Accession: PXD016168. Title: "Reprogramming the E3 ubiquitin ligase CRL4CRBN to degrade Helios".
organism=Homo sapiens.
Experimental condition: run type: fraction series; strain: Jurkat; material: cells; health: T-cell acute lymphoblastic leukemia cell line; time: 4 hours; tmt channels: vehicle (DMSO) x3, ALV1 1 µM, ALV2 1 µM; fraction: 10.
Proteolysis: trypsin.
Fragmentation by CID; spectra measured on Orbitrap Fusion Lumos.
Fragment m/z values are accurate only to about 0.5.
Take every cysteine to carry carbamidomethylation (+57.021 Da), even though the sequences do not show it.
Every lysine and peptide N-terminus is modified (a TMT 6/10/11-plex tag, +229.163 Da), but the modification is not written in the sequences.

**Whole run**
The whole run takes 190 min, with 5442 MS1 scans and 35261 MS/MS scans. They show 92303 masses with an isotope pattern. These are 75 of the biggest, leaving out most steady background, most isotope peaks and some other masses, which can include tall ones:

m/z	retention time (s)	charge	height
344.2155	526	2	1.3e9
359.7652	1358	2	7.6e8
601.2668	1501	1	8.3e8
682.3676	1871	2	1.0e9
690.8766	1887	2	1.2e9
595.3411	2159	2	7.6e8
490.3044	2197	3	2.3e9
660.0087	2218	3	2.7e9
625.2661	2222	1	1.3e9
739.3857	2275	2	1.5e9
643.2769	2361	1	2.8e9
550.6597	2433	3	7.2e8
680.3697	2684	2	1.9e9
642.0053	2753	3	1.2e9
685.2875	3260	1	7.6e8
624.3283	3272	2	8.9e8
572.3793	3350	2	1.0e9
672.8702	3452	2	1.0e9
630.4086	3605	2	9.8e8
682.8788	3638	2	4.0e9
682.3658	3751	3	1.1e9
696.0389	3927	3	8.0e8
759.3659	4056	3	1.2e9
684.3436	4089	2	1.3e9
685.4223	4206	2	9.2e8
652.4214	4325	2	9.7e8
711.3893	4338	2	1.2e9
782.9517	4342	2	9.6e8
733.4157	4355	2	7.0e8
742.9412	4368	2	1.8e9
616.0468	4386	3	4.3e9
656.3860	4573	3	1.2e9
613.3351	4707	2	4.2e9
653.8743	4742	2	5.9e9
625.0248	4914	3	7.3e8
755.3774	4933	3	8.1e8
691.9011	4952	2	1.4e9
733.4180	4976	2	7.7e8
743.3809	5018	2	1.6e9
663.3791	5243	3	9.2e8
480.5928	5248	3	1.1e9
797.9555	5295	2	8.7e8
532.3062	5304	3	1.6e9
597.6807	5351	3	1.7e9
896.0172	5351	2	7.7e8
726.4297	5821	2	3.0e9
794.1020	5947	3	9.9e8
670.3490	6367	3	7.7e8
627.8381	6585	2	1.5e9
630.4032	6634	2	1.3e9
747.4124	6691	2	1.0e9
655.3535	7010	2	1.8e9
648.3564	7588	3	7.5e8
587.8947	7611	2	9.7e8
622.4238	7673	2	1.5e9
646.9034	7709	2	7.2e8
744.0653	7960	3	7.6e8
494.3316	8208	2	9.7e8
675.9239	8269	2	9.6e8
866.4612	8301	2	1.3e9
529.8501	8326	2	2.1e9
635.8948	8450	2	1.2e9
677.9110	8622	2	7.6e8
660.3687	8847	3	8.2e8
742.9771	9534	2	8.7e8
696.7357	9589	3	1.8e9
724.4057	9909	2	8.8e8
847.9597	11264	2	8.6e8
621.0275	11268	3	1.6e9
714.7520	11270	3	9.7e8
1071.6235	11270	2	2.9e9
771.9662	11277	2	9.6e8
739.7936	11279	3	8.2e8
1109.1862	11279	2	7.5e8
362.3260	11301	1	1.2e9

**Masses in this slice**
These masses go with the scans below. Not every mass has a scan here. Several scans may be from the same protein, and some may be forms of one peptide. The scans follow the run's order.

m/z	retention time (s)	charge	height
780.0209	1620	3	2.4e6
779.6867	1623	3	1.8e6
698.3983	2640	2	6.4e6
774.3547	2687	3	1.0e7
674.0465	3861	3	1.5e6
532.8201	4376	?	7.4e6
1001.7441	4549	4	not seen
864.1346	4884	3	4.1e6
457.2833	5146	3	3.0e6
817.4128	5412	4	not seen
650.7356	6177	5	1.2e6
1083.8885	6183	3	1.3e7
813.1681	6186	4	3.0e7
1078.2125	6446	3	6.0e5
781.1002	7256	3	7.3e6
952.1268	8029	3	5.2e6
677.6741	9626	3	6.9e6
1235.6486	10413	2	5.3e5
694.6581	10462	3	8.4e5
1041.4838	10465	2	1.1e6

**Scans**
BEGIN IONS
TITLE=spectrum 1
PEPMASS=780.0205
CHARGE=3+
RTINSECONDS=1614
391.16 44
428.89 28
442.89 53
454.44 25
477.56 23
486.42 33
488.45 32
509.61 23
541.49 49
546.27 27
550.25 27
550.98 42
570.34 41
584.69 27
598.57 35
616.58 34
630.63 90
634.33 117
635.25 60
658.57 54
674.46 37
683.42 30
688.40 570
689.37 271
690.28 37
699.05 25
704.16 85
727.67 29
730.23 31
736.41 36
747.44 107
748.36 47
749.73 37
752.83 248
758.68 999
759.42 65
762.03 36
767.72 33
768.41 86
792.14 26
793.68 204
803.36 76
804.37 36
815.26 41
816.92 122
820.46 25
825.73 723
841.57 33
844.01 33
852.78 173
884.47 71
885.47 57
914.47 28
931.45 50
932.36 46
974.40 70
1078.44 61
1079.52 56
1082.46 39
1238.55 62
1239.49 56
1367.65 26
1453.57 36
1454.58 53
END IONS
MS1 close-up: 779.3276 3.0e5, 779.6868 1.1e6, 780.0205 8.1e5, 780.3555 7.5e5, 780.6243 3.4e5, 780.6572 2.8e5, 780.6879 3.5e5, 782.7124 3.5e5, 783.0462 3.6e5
Peptide: QM(+15.99)ELHSQCFQDPAESER with an M+1 precursor 80%; QM(+15.99)ELHSQ(+0.98)CFQDPAESER 15%; QM(+15.99)ELHSQCFQ(+0.98)DPAESER 5%
The extra dalton could be deamidation or an isotope peak.
From: Inhibitor of growth protein 2 (ING2, Q9H160)
Matched peaks (top candidate): y3 at 391.16, y6 at 688.40, y7 at 803.36, y8 at 931.45, y9 at 1078.44, y10 at 1238.55, y12 at 1453.57, y14 2+ at 852.78, b3 at 634.33, b4 at 747.44, b5 at 884.47, b7 2+ at 550.25, b8 2+ at 630.63, b9 2+ at 704.16, b11 2+ at 825.73, b10-H2O 2+ at 758.68, b3 M+1 at 635.25, y6 M+1 at 689.37, b4 M+1 at 748.36, y7 M+1 at 804.37, y10 M+1 at 1239.49

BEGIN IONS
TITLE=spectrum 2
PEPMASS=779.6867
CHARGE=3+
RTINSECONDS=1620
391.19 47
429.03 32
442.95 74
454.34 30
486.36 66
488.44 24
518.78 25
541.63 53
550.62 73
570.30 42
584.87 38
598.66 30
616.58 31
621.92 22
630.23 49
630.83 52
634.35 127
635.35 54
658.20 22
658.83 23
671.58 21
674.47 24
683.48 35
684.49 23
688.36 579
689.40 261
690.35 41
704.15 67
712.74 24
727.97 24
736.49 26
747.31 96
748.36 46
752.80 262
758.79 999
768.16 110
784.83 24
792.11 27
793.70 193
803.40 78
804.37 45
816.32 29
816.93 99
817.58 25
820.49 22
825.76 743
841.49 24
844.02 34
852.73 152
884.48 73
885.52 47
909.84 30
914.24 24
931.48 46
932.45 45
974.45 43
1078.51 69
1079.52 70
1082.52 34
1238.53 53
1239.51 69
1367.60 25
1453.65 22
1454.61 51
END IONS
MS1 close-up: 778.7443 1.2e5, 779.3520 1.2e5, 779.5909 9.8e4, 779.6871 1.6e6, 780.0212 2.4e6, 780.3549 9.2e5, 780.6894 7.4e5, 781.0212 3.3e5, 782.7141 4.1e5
Peptide: QM(+15.99)ELHSQCFQDPAESER 99%
From: Inhibitor of growth protein 2 (ING2, Q9H160)
Matched peaks: y3 at 391.19, y6 at 688.36, y7 at 803.40, y8 at 931.48, y9 at 1078.51, y10 at 1238.53, y12 at 1453.65, y14 2+ at 852.73, b3 at 634.35, b4 at 747.31, b5 at 884.48, b6 2+ at 486.36, b10 2+ at 768.16, b11 2+ at 825.76, b10-H2O 2+ at 758.79, b3 M+1 at 635.35, y6 M+1 at 689.40, b4 M+1 at 748.36, y7 M+1 at 804.37, b5 M+1 at 885.52

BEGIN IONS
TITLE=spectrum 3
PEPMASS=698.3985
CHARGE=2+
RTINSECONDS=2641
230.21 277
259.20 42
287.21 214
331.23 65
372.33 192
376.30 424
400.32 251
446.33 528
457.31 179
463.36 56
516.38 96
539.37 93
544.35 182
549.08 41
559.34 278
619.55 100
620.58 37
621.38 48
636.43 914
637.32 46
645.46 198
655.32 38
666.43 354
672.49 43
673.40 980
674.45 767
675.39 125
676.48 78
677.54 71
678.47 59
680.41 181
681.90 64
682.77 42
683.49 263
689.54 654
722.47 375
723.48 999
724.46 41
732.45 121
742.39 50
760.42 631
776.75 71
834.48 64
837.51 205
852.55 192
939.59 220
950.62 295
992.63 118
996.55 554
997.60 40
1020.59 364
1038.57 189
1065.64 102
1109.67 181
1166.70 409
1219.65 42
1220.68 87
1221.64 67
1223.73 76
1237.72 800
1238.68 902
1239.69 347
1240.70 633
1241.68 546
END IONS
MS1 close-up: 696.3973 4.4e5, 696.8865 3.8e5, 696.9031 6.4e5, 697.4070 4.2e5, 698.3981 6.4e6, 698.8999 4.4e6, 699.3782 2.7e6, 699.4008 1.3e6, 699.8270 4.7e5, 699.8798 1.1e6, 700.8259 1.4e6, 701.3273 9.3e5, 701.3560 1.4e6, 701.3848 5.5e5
Peptide: TDLYPNSK 99%
From: Nucleolus and neural progenitor protein (NEPRO, Q6NW34)
Matched peaks: y1 at 376.30, y2 at 463.36, y4 at 674.45, y5 at 837.51, y6 at 950.62, y7 at 1065.64, b1 at 331.23, b2 at 446.33, b3 at 559.34, b4 at 722.47, b7 at 1020.59, a7 at 992.63, precursor-H2O 2+ at 689.54, y4 M+1 at 675.39

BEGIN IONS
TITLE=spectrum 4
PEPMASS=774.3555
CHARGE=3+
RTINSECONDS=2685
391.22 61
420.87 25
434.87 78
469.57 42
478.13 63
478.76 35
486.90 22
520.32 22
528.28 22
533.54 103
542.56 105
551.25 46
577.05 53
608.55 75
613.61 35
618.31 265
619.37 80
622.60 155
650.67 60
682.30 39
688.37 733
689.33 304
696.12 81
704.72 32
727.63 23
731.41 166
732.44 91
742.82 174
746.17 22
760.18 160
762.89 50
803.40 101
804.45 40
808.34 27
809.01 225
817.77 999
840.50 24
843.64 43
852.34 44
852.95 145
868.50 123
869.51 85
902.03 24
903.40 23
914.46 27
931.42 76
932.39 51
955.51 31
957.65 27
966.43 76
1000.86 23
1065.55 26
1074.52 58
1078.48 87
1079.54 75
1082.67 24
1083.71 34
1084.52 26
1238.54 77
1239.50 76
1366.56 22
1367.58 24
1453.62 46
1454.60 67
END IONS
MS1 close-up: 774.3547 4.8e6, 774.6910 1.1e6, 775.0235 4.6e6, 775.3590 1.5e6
Relative to scan 2, this peptide measures about 15.99 Da lighter. The peaks in common include that scan's y3, y6, y7, y8, y9, y10, y12 and y14 2+. Shifted by that mass, divided by the ion's charge: scan 2's b3 to 618.31, b4 to 731.41, b5 to 868.50, b10 2+ to 760.18, b11 2+ to 817.77.
Peptide: QMELHSQCFQDPAESER 99%
From: Inhibitor of growth protein 2 (ING2, Q9H160)
Matched peaks: y3 at 391.22, y4 at 520.32, y6 at 688.37, y7 at 803.40, y8 at 931.42, y9 at 1078.48, y10 at 1238.54, y11 at 1366.56, y12 at 1453.62, y14 2+ at 852.34, b3 at 618.31, b4 at 731.41, b5 at 868.50, b5 2+ at 434.87, b6 at 955.51, b7 at 1083.71, b7 2+ at 542.56, b8 2+ at 622.60, b9 2+ at 696.12, b10 2+ at 760.18, b11 2+ at 817.77, a5 at 840.50, b3 M+1 at 619.37, y6 M+1 at 689.33, b4 M+1 at 732.44, y7 M+1 at 804.45, b5 M+1 at 869.51, y8 M+1 at 932.39, y9 M+1 at 1079.54, b7 M+1 at 1084.52

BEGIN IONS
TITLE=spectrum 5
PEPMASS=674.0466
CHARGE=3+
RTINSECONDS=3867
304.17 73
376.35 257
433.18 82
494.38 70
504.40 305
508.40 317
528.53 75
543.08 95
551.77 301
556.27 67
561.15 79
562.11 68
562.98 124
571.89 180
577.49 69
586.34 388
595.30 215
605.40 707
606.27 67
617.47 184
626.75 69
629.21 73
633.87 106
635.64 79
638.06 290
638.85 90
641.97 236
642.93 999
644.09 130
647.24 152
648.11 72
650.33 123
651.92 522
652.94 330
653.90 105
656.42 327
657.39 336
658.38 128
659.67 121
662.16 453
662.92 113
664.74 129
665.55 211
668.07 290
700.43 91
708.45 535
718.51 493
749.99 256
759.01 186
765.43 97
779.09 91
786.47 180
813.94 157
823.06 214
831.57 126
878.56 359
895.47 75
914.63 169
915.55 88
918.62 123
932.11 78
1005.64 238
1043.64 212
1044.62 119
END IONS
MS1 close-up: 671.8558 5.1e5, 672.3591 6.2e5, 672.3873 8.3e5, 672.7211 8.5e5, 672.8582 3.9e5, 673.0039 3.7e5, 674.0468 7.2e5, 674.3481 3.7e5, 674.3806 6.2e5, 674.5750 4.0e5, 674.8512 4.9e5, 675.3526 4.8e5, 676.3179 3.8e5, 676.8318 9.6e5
Peptide: YGNNSLHSSLLTQK 99%
From: Zinc finger protein 28 (ZNF28, P17035) (or a close relative)
Matched peaks: y1 at 376.35, y2 at 504.40, y3 at 605.40, y4 at 718.51, y5 at 831.57, y6 at 918.62, y7 at 1005.64, y8 2+ at 571.89, b5 at 765.43, b6 at 878.56, b7 2+ at 508.40, b8 2+ at 551.77, b9 2+ at 595.30, b10 2+ at 651.92, b11 2+ at 708.45, b12 2+ at 759.01, b13 2+ at 823.06, y7-H2O 2+ at 494.38, b9-H2O 2+ at 586.34, b10-H2O 2+ at 642.93, b12-H2O 2+ at 749.99, precursor-H2O 3+ at 668.07, y3 M+1 at 606.27

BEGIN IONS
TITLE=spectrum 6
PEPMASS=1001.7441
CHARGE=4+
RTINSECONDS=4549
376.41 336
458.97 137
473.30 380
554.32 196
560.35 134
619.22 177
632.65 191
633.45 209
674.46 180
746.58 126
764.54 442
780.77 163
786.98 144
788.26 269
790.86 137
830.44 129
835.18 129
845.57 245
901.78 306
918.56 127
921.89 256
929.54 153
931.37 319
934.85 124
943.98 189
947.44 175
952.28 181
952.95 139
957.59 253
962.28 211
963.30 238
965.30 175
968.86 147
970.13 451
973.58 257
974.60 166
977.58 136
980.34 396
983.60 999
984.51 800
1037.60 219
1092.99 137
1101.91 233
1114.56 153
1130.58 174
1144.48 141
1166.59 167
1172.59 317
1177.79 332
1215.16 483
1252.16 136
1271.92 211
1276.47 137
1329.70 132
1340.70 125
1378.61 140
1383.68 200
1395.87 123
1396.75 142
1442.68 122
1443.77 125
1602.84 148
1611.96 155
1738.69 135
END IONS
Peptide: LGHAGGNQSDASHLLNQSGGAGEDCQIFSTPGHPK with an M+1 precursor 98%
From: RNA-binding protein 27 (RBM27, Q9P2N5)
Matched peaks: y1 at 376.41, y2 at 473.30, y5 at 764.54, y21 2+ at 1215.16, y22 2+ at 1271.92, y24 2+ at 1383.68, b10 at 1166.59, b14 2+ at 788.26, b24 2+ at 1252.16, b26 3+ at 931.37, b33 3+ at 1177.79, y5-H2O at 746.58, b16 2+ or y14 2+ at 901.78, y18 2+ or b19 2+ at 1037.60, y19 2+ or b21 2+ at 1101.91, b13-H2O or b27-H2O 2+ at 1443.77

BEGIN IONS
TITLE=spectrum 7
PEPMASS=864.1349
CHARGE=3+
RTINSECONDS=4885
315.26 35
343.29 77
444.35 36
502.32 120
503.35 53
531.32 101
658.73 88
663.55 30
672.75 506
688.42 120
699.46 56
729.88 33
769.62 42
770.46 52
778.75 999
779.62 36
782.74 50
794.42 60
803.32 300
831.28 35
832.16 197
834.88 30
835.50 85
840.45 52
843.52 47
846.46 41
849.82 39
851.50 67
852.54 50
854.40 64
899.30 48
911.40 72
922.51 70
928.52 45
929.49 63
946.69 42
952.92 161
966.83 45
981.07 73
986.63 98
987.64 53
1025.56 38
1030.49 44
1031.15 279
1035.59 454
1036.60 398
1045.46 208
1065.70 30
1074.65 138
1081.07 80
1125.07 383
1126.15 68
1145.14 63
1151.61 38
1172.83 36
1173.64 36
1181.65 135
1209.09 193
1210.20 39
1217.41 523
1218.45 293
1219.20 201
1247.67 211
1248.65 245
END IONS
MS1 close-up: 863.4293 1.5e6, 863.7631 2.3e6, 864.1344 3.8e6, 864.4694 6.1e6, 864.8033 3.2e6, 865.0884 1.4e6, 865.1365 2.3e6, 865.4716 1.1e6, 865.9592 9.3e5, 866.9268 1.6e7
Peptide: LTSPAASEKPDLAGYEAQGAR 99%
From: G-protein-signaling modulator 1 (GPSM1, Q86YR5)
Matched peaks: y5 at 502.32, y7 at 794.42, y8 at 851.50, y9 at 922.51, y10 at 1035.59, y12 at 1247.67, y13 2+ at 803.32, y16 2+ at 946.69, b1 at 343.29, b2 at 444.35, b3 at 531.32, b5 at 699.46, b6 at 770.46, b8 at 986.63, b9 2+ at 672.75, b11 2+ at 778.75, b14 2+ at 899.30, b16 2+ at 1045.46, b17 2+ at 1081.07, b20 2+ at 1209.09, b8 M+1 at 987.64

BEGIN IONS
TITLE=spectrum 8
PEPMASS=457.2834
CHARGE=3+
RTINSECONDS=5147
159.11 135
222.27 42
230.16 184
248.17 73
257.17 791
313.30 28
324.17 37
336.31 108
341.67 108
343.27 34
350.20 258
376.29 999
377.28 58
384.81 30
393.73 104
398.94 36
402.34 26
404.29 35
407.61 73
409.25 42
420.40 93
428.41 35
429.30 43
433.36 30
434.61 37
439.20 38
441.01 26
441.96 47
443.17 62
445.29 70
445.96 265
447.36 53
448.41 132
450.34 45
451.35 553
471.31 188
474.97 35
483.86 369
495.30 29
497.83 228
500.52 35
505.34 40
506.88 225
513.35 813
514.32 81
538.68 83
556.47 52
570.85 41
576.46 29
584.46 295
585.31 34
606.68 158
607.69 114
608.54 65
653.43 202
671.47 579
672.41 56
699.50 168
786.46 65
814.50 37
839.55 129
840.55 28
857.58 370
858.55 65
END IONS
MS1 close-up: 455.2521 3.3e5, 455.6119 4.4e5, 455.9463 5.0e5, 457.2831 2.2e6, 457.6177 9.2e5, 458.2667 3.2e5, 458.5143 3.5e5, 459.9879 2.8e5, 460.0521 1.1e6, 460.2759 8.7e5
Peptide: LQISWHK 99%
From: RNA-binding protein 27 (RBM27, Q9P2N5)
Matched peaks: y1 at 376.29, y2 at 513.35, y3 at 699.50, y3 2+ at 350.20, y4 at 786.46, y4 2+ at 393.73, y5 2+ at 450.34, b1 at 343.27, b2 at 471.31, b3 at 584.46, b4 at 671.47, b4 2+ at 336.31, b5 at 857.58, b5 2+ at 429.30, b6 2+ at 497.83, b4-H2O at 653.43, b5-H2O at 839.55, b5-H2O 2+ at 420.40, a3 at 556.47, y2 2+ or y4-H2O 3+ at 257.17, precursor-H2O 3+ at 451.35, W immonium at 159.11, y1 M+1 at 377.28, b3 M+1 at 585.31, b4 M+1 at 672.41, b5 M+1 at 858.55

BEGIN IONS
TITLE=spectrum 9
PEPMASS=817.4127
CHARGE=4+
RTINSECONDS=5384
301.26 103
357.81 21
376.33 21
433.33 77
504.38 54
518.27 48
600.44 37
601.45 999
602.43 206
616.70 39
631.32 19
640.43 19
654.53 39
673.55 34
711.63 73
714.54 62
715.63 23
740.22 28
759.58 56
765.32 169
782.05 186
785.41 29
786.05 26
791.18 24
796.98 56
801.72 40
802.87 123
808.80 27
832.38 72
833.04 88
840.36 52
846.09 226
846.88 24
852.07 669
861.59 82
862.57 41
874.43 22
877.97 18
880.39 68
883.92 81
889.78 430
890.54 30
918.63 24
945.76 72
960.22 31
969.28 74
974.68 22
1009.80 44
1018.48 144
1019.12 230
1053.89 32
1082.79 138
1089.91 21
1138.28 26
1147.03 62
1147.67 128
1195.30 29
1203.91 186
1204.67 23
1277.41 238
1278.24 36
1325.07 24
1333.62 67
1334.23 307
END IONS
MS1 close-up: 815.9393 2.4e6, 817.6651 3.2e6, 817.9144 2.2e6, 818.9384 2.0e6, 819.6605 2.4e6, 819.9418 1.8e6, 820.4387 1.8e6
Peptide: GGPPGQFHDNAN(+0.98)GGQNGTVQEIM(+15.99)IPAGK 50%; GGPPGQFHDNANGGQN(+0.98)GTVQEIM(+15.99)IPAGK 25%; GGPPGQFHDN(+0.98)ANGGQNGTVQEIM(+15.99)IPAGK 10%; none of these 15%
The fragments leave the site open.
From: Far upstream element-binding protein 2 (KHSRP, Q92945)
Matched peaks (top candidate): y1 at 376.33, y2 at 433.33, y4 at 601.45, y4 2+ at 301.26, y5 at 714.54, y5 2+ at 357.81, y6 at 861.59, y7 at 974.68, b11 2+ at 654.53, b15 2+ at 833.04, b16 2+ at 889.78, b17 2+ at 918.63, b19 2+ at 1018.48, b20 2+ at 1082.79, b21 2+ at 1147.03, b22 2+ at 1203.91, b23 2+ at 1277.41, b24 2+ at 1333.62, y4 M+1 at 602.43, y5 M+1 at 715.63, y6 M+1 at 862.57

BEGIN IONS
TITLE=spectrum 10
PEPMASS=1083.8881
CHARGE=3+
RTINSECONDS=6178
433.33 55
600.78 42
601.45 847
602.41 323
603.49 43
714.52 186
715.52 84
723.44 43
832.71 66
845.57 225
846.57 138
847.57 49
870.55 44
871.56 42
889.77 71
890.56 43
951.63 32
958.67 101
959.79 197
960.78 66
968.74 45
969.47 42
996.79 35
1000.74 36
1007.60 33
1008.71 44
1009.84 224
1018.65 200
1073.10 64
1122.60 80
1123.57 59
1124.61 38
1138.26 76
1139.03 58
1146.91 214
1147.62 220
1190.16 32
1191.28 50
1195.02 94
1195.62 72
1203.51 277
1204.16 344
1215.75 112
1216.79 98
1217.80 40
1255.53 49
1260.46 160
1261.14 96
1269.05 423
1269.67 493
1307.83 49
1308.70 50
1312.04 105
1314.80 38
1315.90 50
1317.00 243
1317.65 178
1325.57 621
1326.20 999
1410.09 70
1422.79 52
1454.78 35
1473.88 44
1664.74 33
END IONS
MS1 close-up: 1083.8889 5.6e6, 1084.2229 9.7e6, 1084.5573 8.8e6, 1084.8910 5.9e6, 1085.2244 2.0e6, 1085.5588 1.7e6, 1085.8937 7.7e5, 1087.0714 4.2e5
Peptide: GGPPGQFHDNANGGQNGTVQEIMIPAGK 99%
From: Far upstream element-binding protein 2 (KHSRP, Q92945)
Matched peaks: y2 at 433.33, y4 at 601.45, y5 at 714.52, y6 at 845.57, y7 at 958.67, y9 at 1215.75, y10 at 1314.80, b6 at 723.44, b7 at 870.55, b9 at 1122.60, b11 at 1307.83, b15 2+ at 832.71, b18 2+ at 968.74, b21 2+ at 1146.91, b22 2+ at 1203.51, b23 2+ at 1269.05, b24 2+ at 1325.57, y12-H2O at 1454.78, b18-H2O 2+ at 959.79, b20-H2O 2+ at 1073.10, y4 M+1 at 602.41, y5 M+1 at 715.52, y6 M+1 at 846.57, b9 M+1 at 1123.57, y9 M+1 at 1216.79

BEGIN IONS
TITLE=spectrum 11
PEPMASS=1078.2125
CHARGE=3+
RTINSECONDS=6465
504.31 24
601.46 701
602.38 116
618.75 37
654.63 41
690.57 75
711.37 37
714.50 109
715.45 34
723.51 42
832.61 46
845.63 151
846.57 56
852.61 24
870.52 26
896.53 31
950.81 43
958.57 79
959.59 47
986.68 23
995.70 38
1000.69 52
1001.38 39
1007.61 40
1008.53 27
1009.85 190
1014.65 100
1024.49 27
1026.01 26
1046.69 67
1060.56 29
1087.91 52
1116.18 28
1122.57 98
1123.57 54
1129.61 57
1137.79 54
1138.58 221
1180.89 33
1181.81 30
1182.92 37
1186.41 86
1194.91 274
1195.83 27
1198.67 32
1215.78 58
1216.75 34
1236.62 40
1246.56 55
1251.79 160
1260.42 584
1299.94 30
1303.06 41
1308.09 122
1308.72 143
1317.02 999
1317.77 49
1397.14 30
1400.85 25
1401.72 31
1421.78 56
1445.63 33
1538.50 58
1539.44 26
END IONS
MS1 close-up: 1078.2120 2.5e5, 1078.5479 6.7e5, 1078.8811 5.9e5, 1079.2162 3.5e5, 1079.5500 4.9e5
Relative to scan 10, this peptide measures about 17.03 Da lighter. Recurring here: that scan's b7, b9, b15 2+, y4, y5, y6, y7 and y9. Moved by the same mass, divided by the ion's charge: that scan's b22 2+ to 1194.91, b23 2+ to 1260.42, b24 2+ to 1317.02.
Peptide: GGPPGQFHDNANGGQN(-17.03)GTVQEIMIPAGK 65%; none of these 35%
From: Far upstream element-binding protein 2 (KHSRP, Q92945), if the peptide is right
Matched peaks: y4 at 601.46, y5 at 714.50, y6 at 845.63, y7 at 958.57, y9 at 1215.78, b6 at 723.51, b7 at 870.52, b8 at 1007.61, b9 at 1122.57, b10 at 1236.62, b12 at 1421.78, b12 2+ at 711.37, b15 2+ at 832.61, b19 2+ at 1009.85, b22 2+ at 1194.91, b23 2+ at 1260.42, b24 2+ at 1317.02, b26 2+ at 1400.85, b7-H2O at 852.61, b22-NH3 2+ at 1186.41, b24-H2O 2+ or b24-NH3 2+ at 1308.09, y4 M+1 at 602.38, y5 M+1 at 715.45, y6 M+1 at 846.57, y7 M+1 at 959.59, b8 M+1 at 1008.53, b9 M+1 at 1123.57, y9 M+1 at 1216.75

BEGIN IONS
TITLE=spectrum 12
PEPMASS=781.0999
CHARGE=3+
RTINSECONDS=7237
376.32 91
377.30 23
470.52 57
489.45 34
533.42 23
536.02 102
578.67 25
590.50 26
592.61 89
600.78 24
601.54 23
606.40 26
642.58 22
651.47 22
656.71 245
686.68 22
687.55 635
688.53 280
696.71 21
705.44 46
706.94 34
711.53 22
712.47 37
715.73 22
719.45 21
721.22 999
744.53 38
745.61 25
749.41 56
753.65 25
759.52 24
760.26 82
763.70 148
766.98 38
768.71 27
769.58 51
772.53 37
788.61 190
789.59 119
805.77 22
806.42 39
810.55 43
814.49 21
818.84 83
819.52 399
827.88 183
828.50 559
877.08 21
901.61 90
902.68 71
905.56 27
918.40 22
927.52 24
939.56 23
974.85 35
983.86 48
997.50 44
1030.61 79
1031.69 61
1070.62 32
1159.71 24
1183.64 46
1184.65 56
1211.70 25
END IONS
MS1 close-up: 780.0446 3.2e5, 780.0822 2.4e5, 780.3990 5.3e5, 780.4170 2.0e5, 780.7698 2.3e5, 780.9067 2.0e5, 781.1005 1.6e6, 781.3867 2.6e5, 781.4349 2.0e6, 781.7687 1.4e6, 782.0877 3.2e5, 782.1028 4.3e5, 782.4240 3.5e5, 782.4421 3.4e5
Peptide: SQEHVEMLQEITPTLK 99%
From: Serine/threonine-protein kinase SMG1 (SMG1, Q96Q15)
Matched peaks: y1 at 376.32, y2 at 489.45, y3 at 590.50, y4 at 687.55, y5 at 788.61, y6 at 901.61, y7 at 1030.61, b4 at 711.53, b5 at 810.55, b6 at 939.56, b7 at 1070.62, b7 2+ at 536.02, b8 at 1183.64, b8 2+ at 592.61, b9 2+ at 656.71, b10 2+ at 721.22, b12 2+ at 827.88, b12-H2O 2+ at 818.84, y1 M+1 at 377.30, y4 M+1 at 688.53, y5 M+1 at 789.59, y7 M+1 at 1031.69

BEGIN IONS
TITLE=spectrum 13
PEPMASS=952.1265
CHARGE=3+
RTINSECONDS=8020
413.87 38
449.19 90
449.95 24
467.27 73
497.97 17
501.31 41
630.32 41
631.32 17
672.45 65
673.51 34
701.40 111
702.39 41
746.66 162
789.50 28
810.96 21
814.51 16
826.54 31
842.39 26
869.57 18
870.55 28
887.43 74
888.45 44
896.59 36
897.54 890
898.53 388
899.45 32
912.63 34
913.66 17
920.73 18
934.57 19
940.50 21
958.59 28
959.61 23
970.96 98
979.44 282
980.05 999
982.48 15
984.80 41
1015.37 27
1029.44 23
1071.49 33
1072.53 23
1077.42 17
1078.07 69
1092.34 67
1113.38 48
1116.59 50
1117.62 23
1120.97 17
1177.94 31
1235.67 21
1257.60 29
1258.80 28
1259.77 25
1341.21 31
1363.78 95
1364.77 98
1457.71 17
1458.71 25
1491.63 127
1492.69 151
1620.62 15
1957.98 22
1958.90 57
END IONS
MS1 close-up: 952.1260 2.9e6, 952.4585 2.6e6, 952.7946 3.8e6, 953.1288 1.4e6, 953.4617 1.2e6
Peptide: VATGGGPGAPPGSQPDYSAAWAEYYR 99%
From: Far upstream element-binding protein 2 (KHSRP, Q92945)
Matched peaks: y4 at 630.32, y5 at 701.40, y6 at 887.43, y7 at 958.59, y8 at 1029.44, y9 at 1116.59, y12 at 1491.63, y12 2+ at 746.66, y17 at 1957.98, y17 2+ at 979.44, y20 2+ at 1092.34, b6 at 672.45, b8 at 826.54, b9 at 897.54, b9 2+ at 449.19, b13 at 1235.67, b14 at 1363.78, y4 M+1 at 631.32, y5 M+1 at 702.39, y6 M+1 at 888.45, b9 M+1 at 898.53, y9 M+1 at 1117.62, b14 M+1 at 1364.77

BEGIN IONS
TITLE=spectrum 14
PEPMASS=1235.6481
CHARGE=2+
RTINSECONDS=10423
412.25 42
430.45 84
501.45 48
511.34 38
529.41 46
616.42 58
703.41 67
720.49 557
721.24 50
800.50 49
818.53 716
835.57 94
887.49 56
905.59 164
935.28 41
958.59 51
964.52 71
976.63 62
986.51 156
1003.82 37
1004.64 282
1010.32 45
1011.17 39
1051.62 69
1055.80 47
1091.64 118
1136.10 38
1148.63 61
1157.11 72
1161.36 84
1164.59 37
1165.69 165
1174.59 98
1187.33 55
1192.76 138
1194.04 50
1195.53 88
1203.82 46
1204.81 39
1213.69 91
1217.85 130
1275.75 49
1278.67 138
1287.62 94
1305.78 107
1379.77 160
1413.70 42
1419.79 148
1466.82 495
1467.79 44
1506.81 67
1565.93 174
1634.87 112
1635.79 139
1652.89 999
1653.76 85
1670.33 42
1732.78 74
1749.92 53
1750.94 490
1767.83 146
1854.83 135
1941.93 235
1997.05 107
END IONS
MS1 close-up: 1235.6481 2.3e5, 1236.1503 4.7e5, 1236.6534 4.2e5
Peptide: ISVSSDSVSTLNSEDFVLVSR 99%
From: Rab GTPase-activating protein 1 (RABGAP1, Q9Y3P9)
Matched peaks: y6 at 720.49, y7 at 835.57, y8 at 964.52, y9 at 1051.62, y10 at 1165.69, y11 at 1278.67, y12 at 1379.77, y13 at 1466.82, y14 at 1565.93, y15 at 1652.89, y16 at 1767.83, y17 at 1854.83, y18 at 1941.93, b2 at 430.45, b3 at 529.41, b4 at 616.42, b6 at 818.53, b7 at 905.59, b8 at 1004.64, b9 at 1091.64, b10 at 1192.76, b11 at 1305.78, b12 at 1419.79, b13 at 1506.81, b14 at 1635.79, b15 at 1750.94, b17 at 1997.05, y10-NH3 at 1148.63, y15-H2O at 1634.87, y16-H2O at 1749.92, b2-H2O at 412.25, b3-H2O at 511.34, b6-H2O at 800.50, b7-H2O at 887.49, b8-H2O at 986.51, b10-H2O at 1174.59, b11-H2O at 1287.62, b15-H2O at 1732.78, a3 at 501.45, a8 at 976.63, y13 M+1 at 1467.79, y15 M+1 at 1653.76

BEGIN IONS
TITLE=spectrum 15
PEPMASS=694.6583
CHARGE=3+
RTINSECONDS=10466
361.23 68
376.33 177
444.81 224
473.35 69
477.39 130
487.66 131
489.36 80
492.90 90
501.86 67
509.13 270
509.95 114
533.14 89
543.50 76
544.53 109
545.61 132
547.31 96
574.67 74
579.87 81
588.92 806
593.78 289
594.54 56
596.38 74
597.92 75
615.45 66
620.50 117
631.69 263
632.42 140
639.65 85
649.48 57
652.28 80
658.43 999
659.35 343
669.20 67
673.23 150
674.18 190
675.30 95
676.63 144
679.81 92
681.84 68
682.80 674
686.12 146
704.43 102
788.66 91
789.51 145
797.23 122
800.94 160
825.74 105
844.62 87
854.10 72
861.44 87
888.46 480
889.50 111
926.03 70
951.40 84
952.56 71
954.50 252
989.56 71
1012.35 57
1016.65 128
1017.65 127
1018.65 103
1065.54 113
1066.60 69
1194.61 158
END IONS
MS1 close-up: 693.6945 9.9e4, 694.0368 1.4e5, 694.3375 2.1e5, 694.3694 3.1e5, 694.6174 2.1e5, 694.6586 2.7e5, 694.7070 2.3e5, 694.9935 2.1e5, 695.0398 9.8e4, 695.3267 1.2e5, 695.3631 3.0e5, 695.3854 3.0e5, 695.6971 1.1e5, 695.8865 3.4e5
Peptide: ELWSSCTTPDEWWR 99%
From: Serine/threonine-protein kinase SMG1 (SMG1, Q96Q15)
Matched peaks: y2 at 361.23, y3 at 547.31, y6 at 888.46, y6 2+ at 444.81, y7 at 989.56, y10 2+ at 669.20, b3 at 658.43, b8 at 1194.61, b8 2+ at 597.92, b12 2+ at 861.44, b13 2+ at 954.50, b8-H2O 2+ at 588.92, b3 M+1 at 659.35, y6 M+1 at 889.50

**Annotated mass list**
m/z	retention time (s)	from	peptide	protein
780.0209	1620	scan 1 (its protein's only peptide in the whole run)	QM(+15.99)ELHSQCFQDPAESER with an M+1 precursor (uncertain)	ING2 (rests on one peptide)
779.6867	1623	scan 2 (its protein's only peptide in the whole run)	QM(+15.99)ELHSQCFQDPAESER	ING2 (rests on one peptide)
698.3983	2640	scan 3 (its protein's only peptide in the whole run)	TDLYPNSK	NEPRO (rests on one peptide)
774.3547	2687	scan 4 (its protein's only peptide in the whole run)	QMELHSQCFQDPAESER	ING2 (rests on one peptide)
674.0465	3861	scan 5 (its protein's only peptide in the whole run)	YGNNSLHSSLLTQK	ZNF28 (or a close relative) (rests on one peptide)
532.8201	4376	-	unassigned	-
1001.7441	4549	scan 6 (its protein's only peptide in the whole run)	LGHAGGNQSDASHLLNQSGGAGEDCQIFSTPGHPK with an M+1 precursor	RBM27 (rests on one peptide)
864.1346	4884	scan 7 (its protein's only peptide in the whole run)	LTSPAASEKPDLAGYEAQGAR	GPSM1 (rests on one peptide)
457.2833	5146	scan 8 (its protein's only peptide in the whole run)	LQISWHK	RBM27 (rests on one peptide)
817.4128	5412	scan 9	GGPPGQFHDNAN(+0.98)GGQNGTVQEIM(+15.99)IPAGK (site uncertain)	KHSRP
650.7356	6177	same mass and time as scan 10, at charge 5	GGPPGQFHDNANGGQNGTVQEIMIPAGK	KHSRP
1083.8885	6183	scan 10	GGPPGQFHDNANGGQNGTVQEIMIPAGK	KHSRP
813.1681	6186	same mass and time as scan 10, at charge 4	GGPPGQFHDNANGGQNGTVQEIMIPAGK	KHSRP
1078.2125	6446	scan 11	GGPPGQFHDNANGGQN(-17.03)GTVQEIMIPAGK (uncertain)	KHSRP, if the peptide is right
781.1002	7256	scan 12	SQEHVEMLQEITPTLK	SMG1
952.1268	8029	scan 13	VATGGGPGAPPGSQPDYSAAWAEYYR	KHSRP
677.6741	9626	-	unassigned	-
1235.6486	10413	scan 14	ISVSSDSVSTLNSEDFVLVSR	RABGAP1
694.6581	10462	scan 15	ELWSSCTTPDEWWR	SMG1
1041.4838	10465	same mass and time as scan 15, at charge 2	ELWSSCTTPDEWWR	SMG1

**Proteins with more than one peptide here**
- Scans 6 and 8: 2 peptides of RNA-binding protein 27 (RBM27, Q9P2N5). These scans cover residues 752-786 and 1009-1015 of its 1060 residues.
- Scans 9, 10 and 13: 2 peptides of Far upstream element-binding protein 2 (KHSRP, Q92945). These scans cover residues 217-244 and 658-683 of its 711 residues. Scan 11 may belong here too.
- Scans 12 and 15: 2 peptides of Serine/threonine-protein kinase SMG1 (SMG1, Q96Q15). These scans cover residues 2299-2312 and 3482-3497 of its 3661 residues.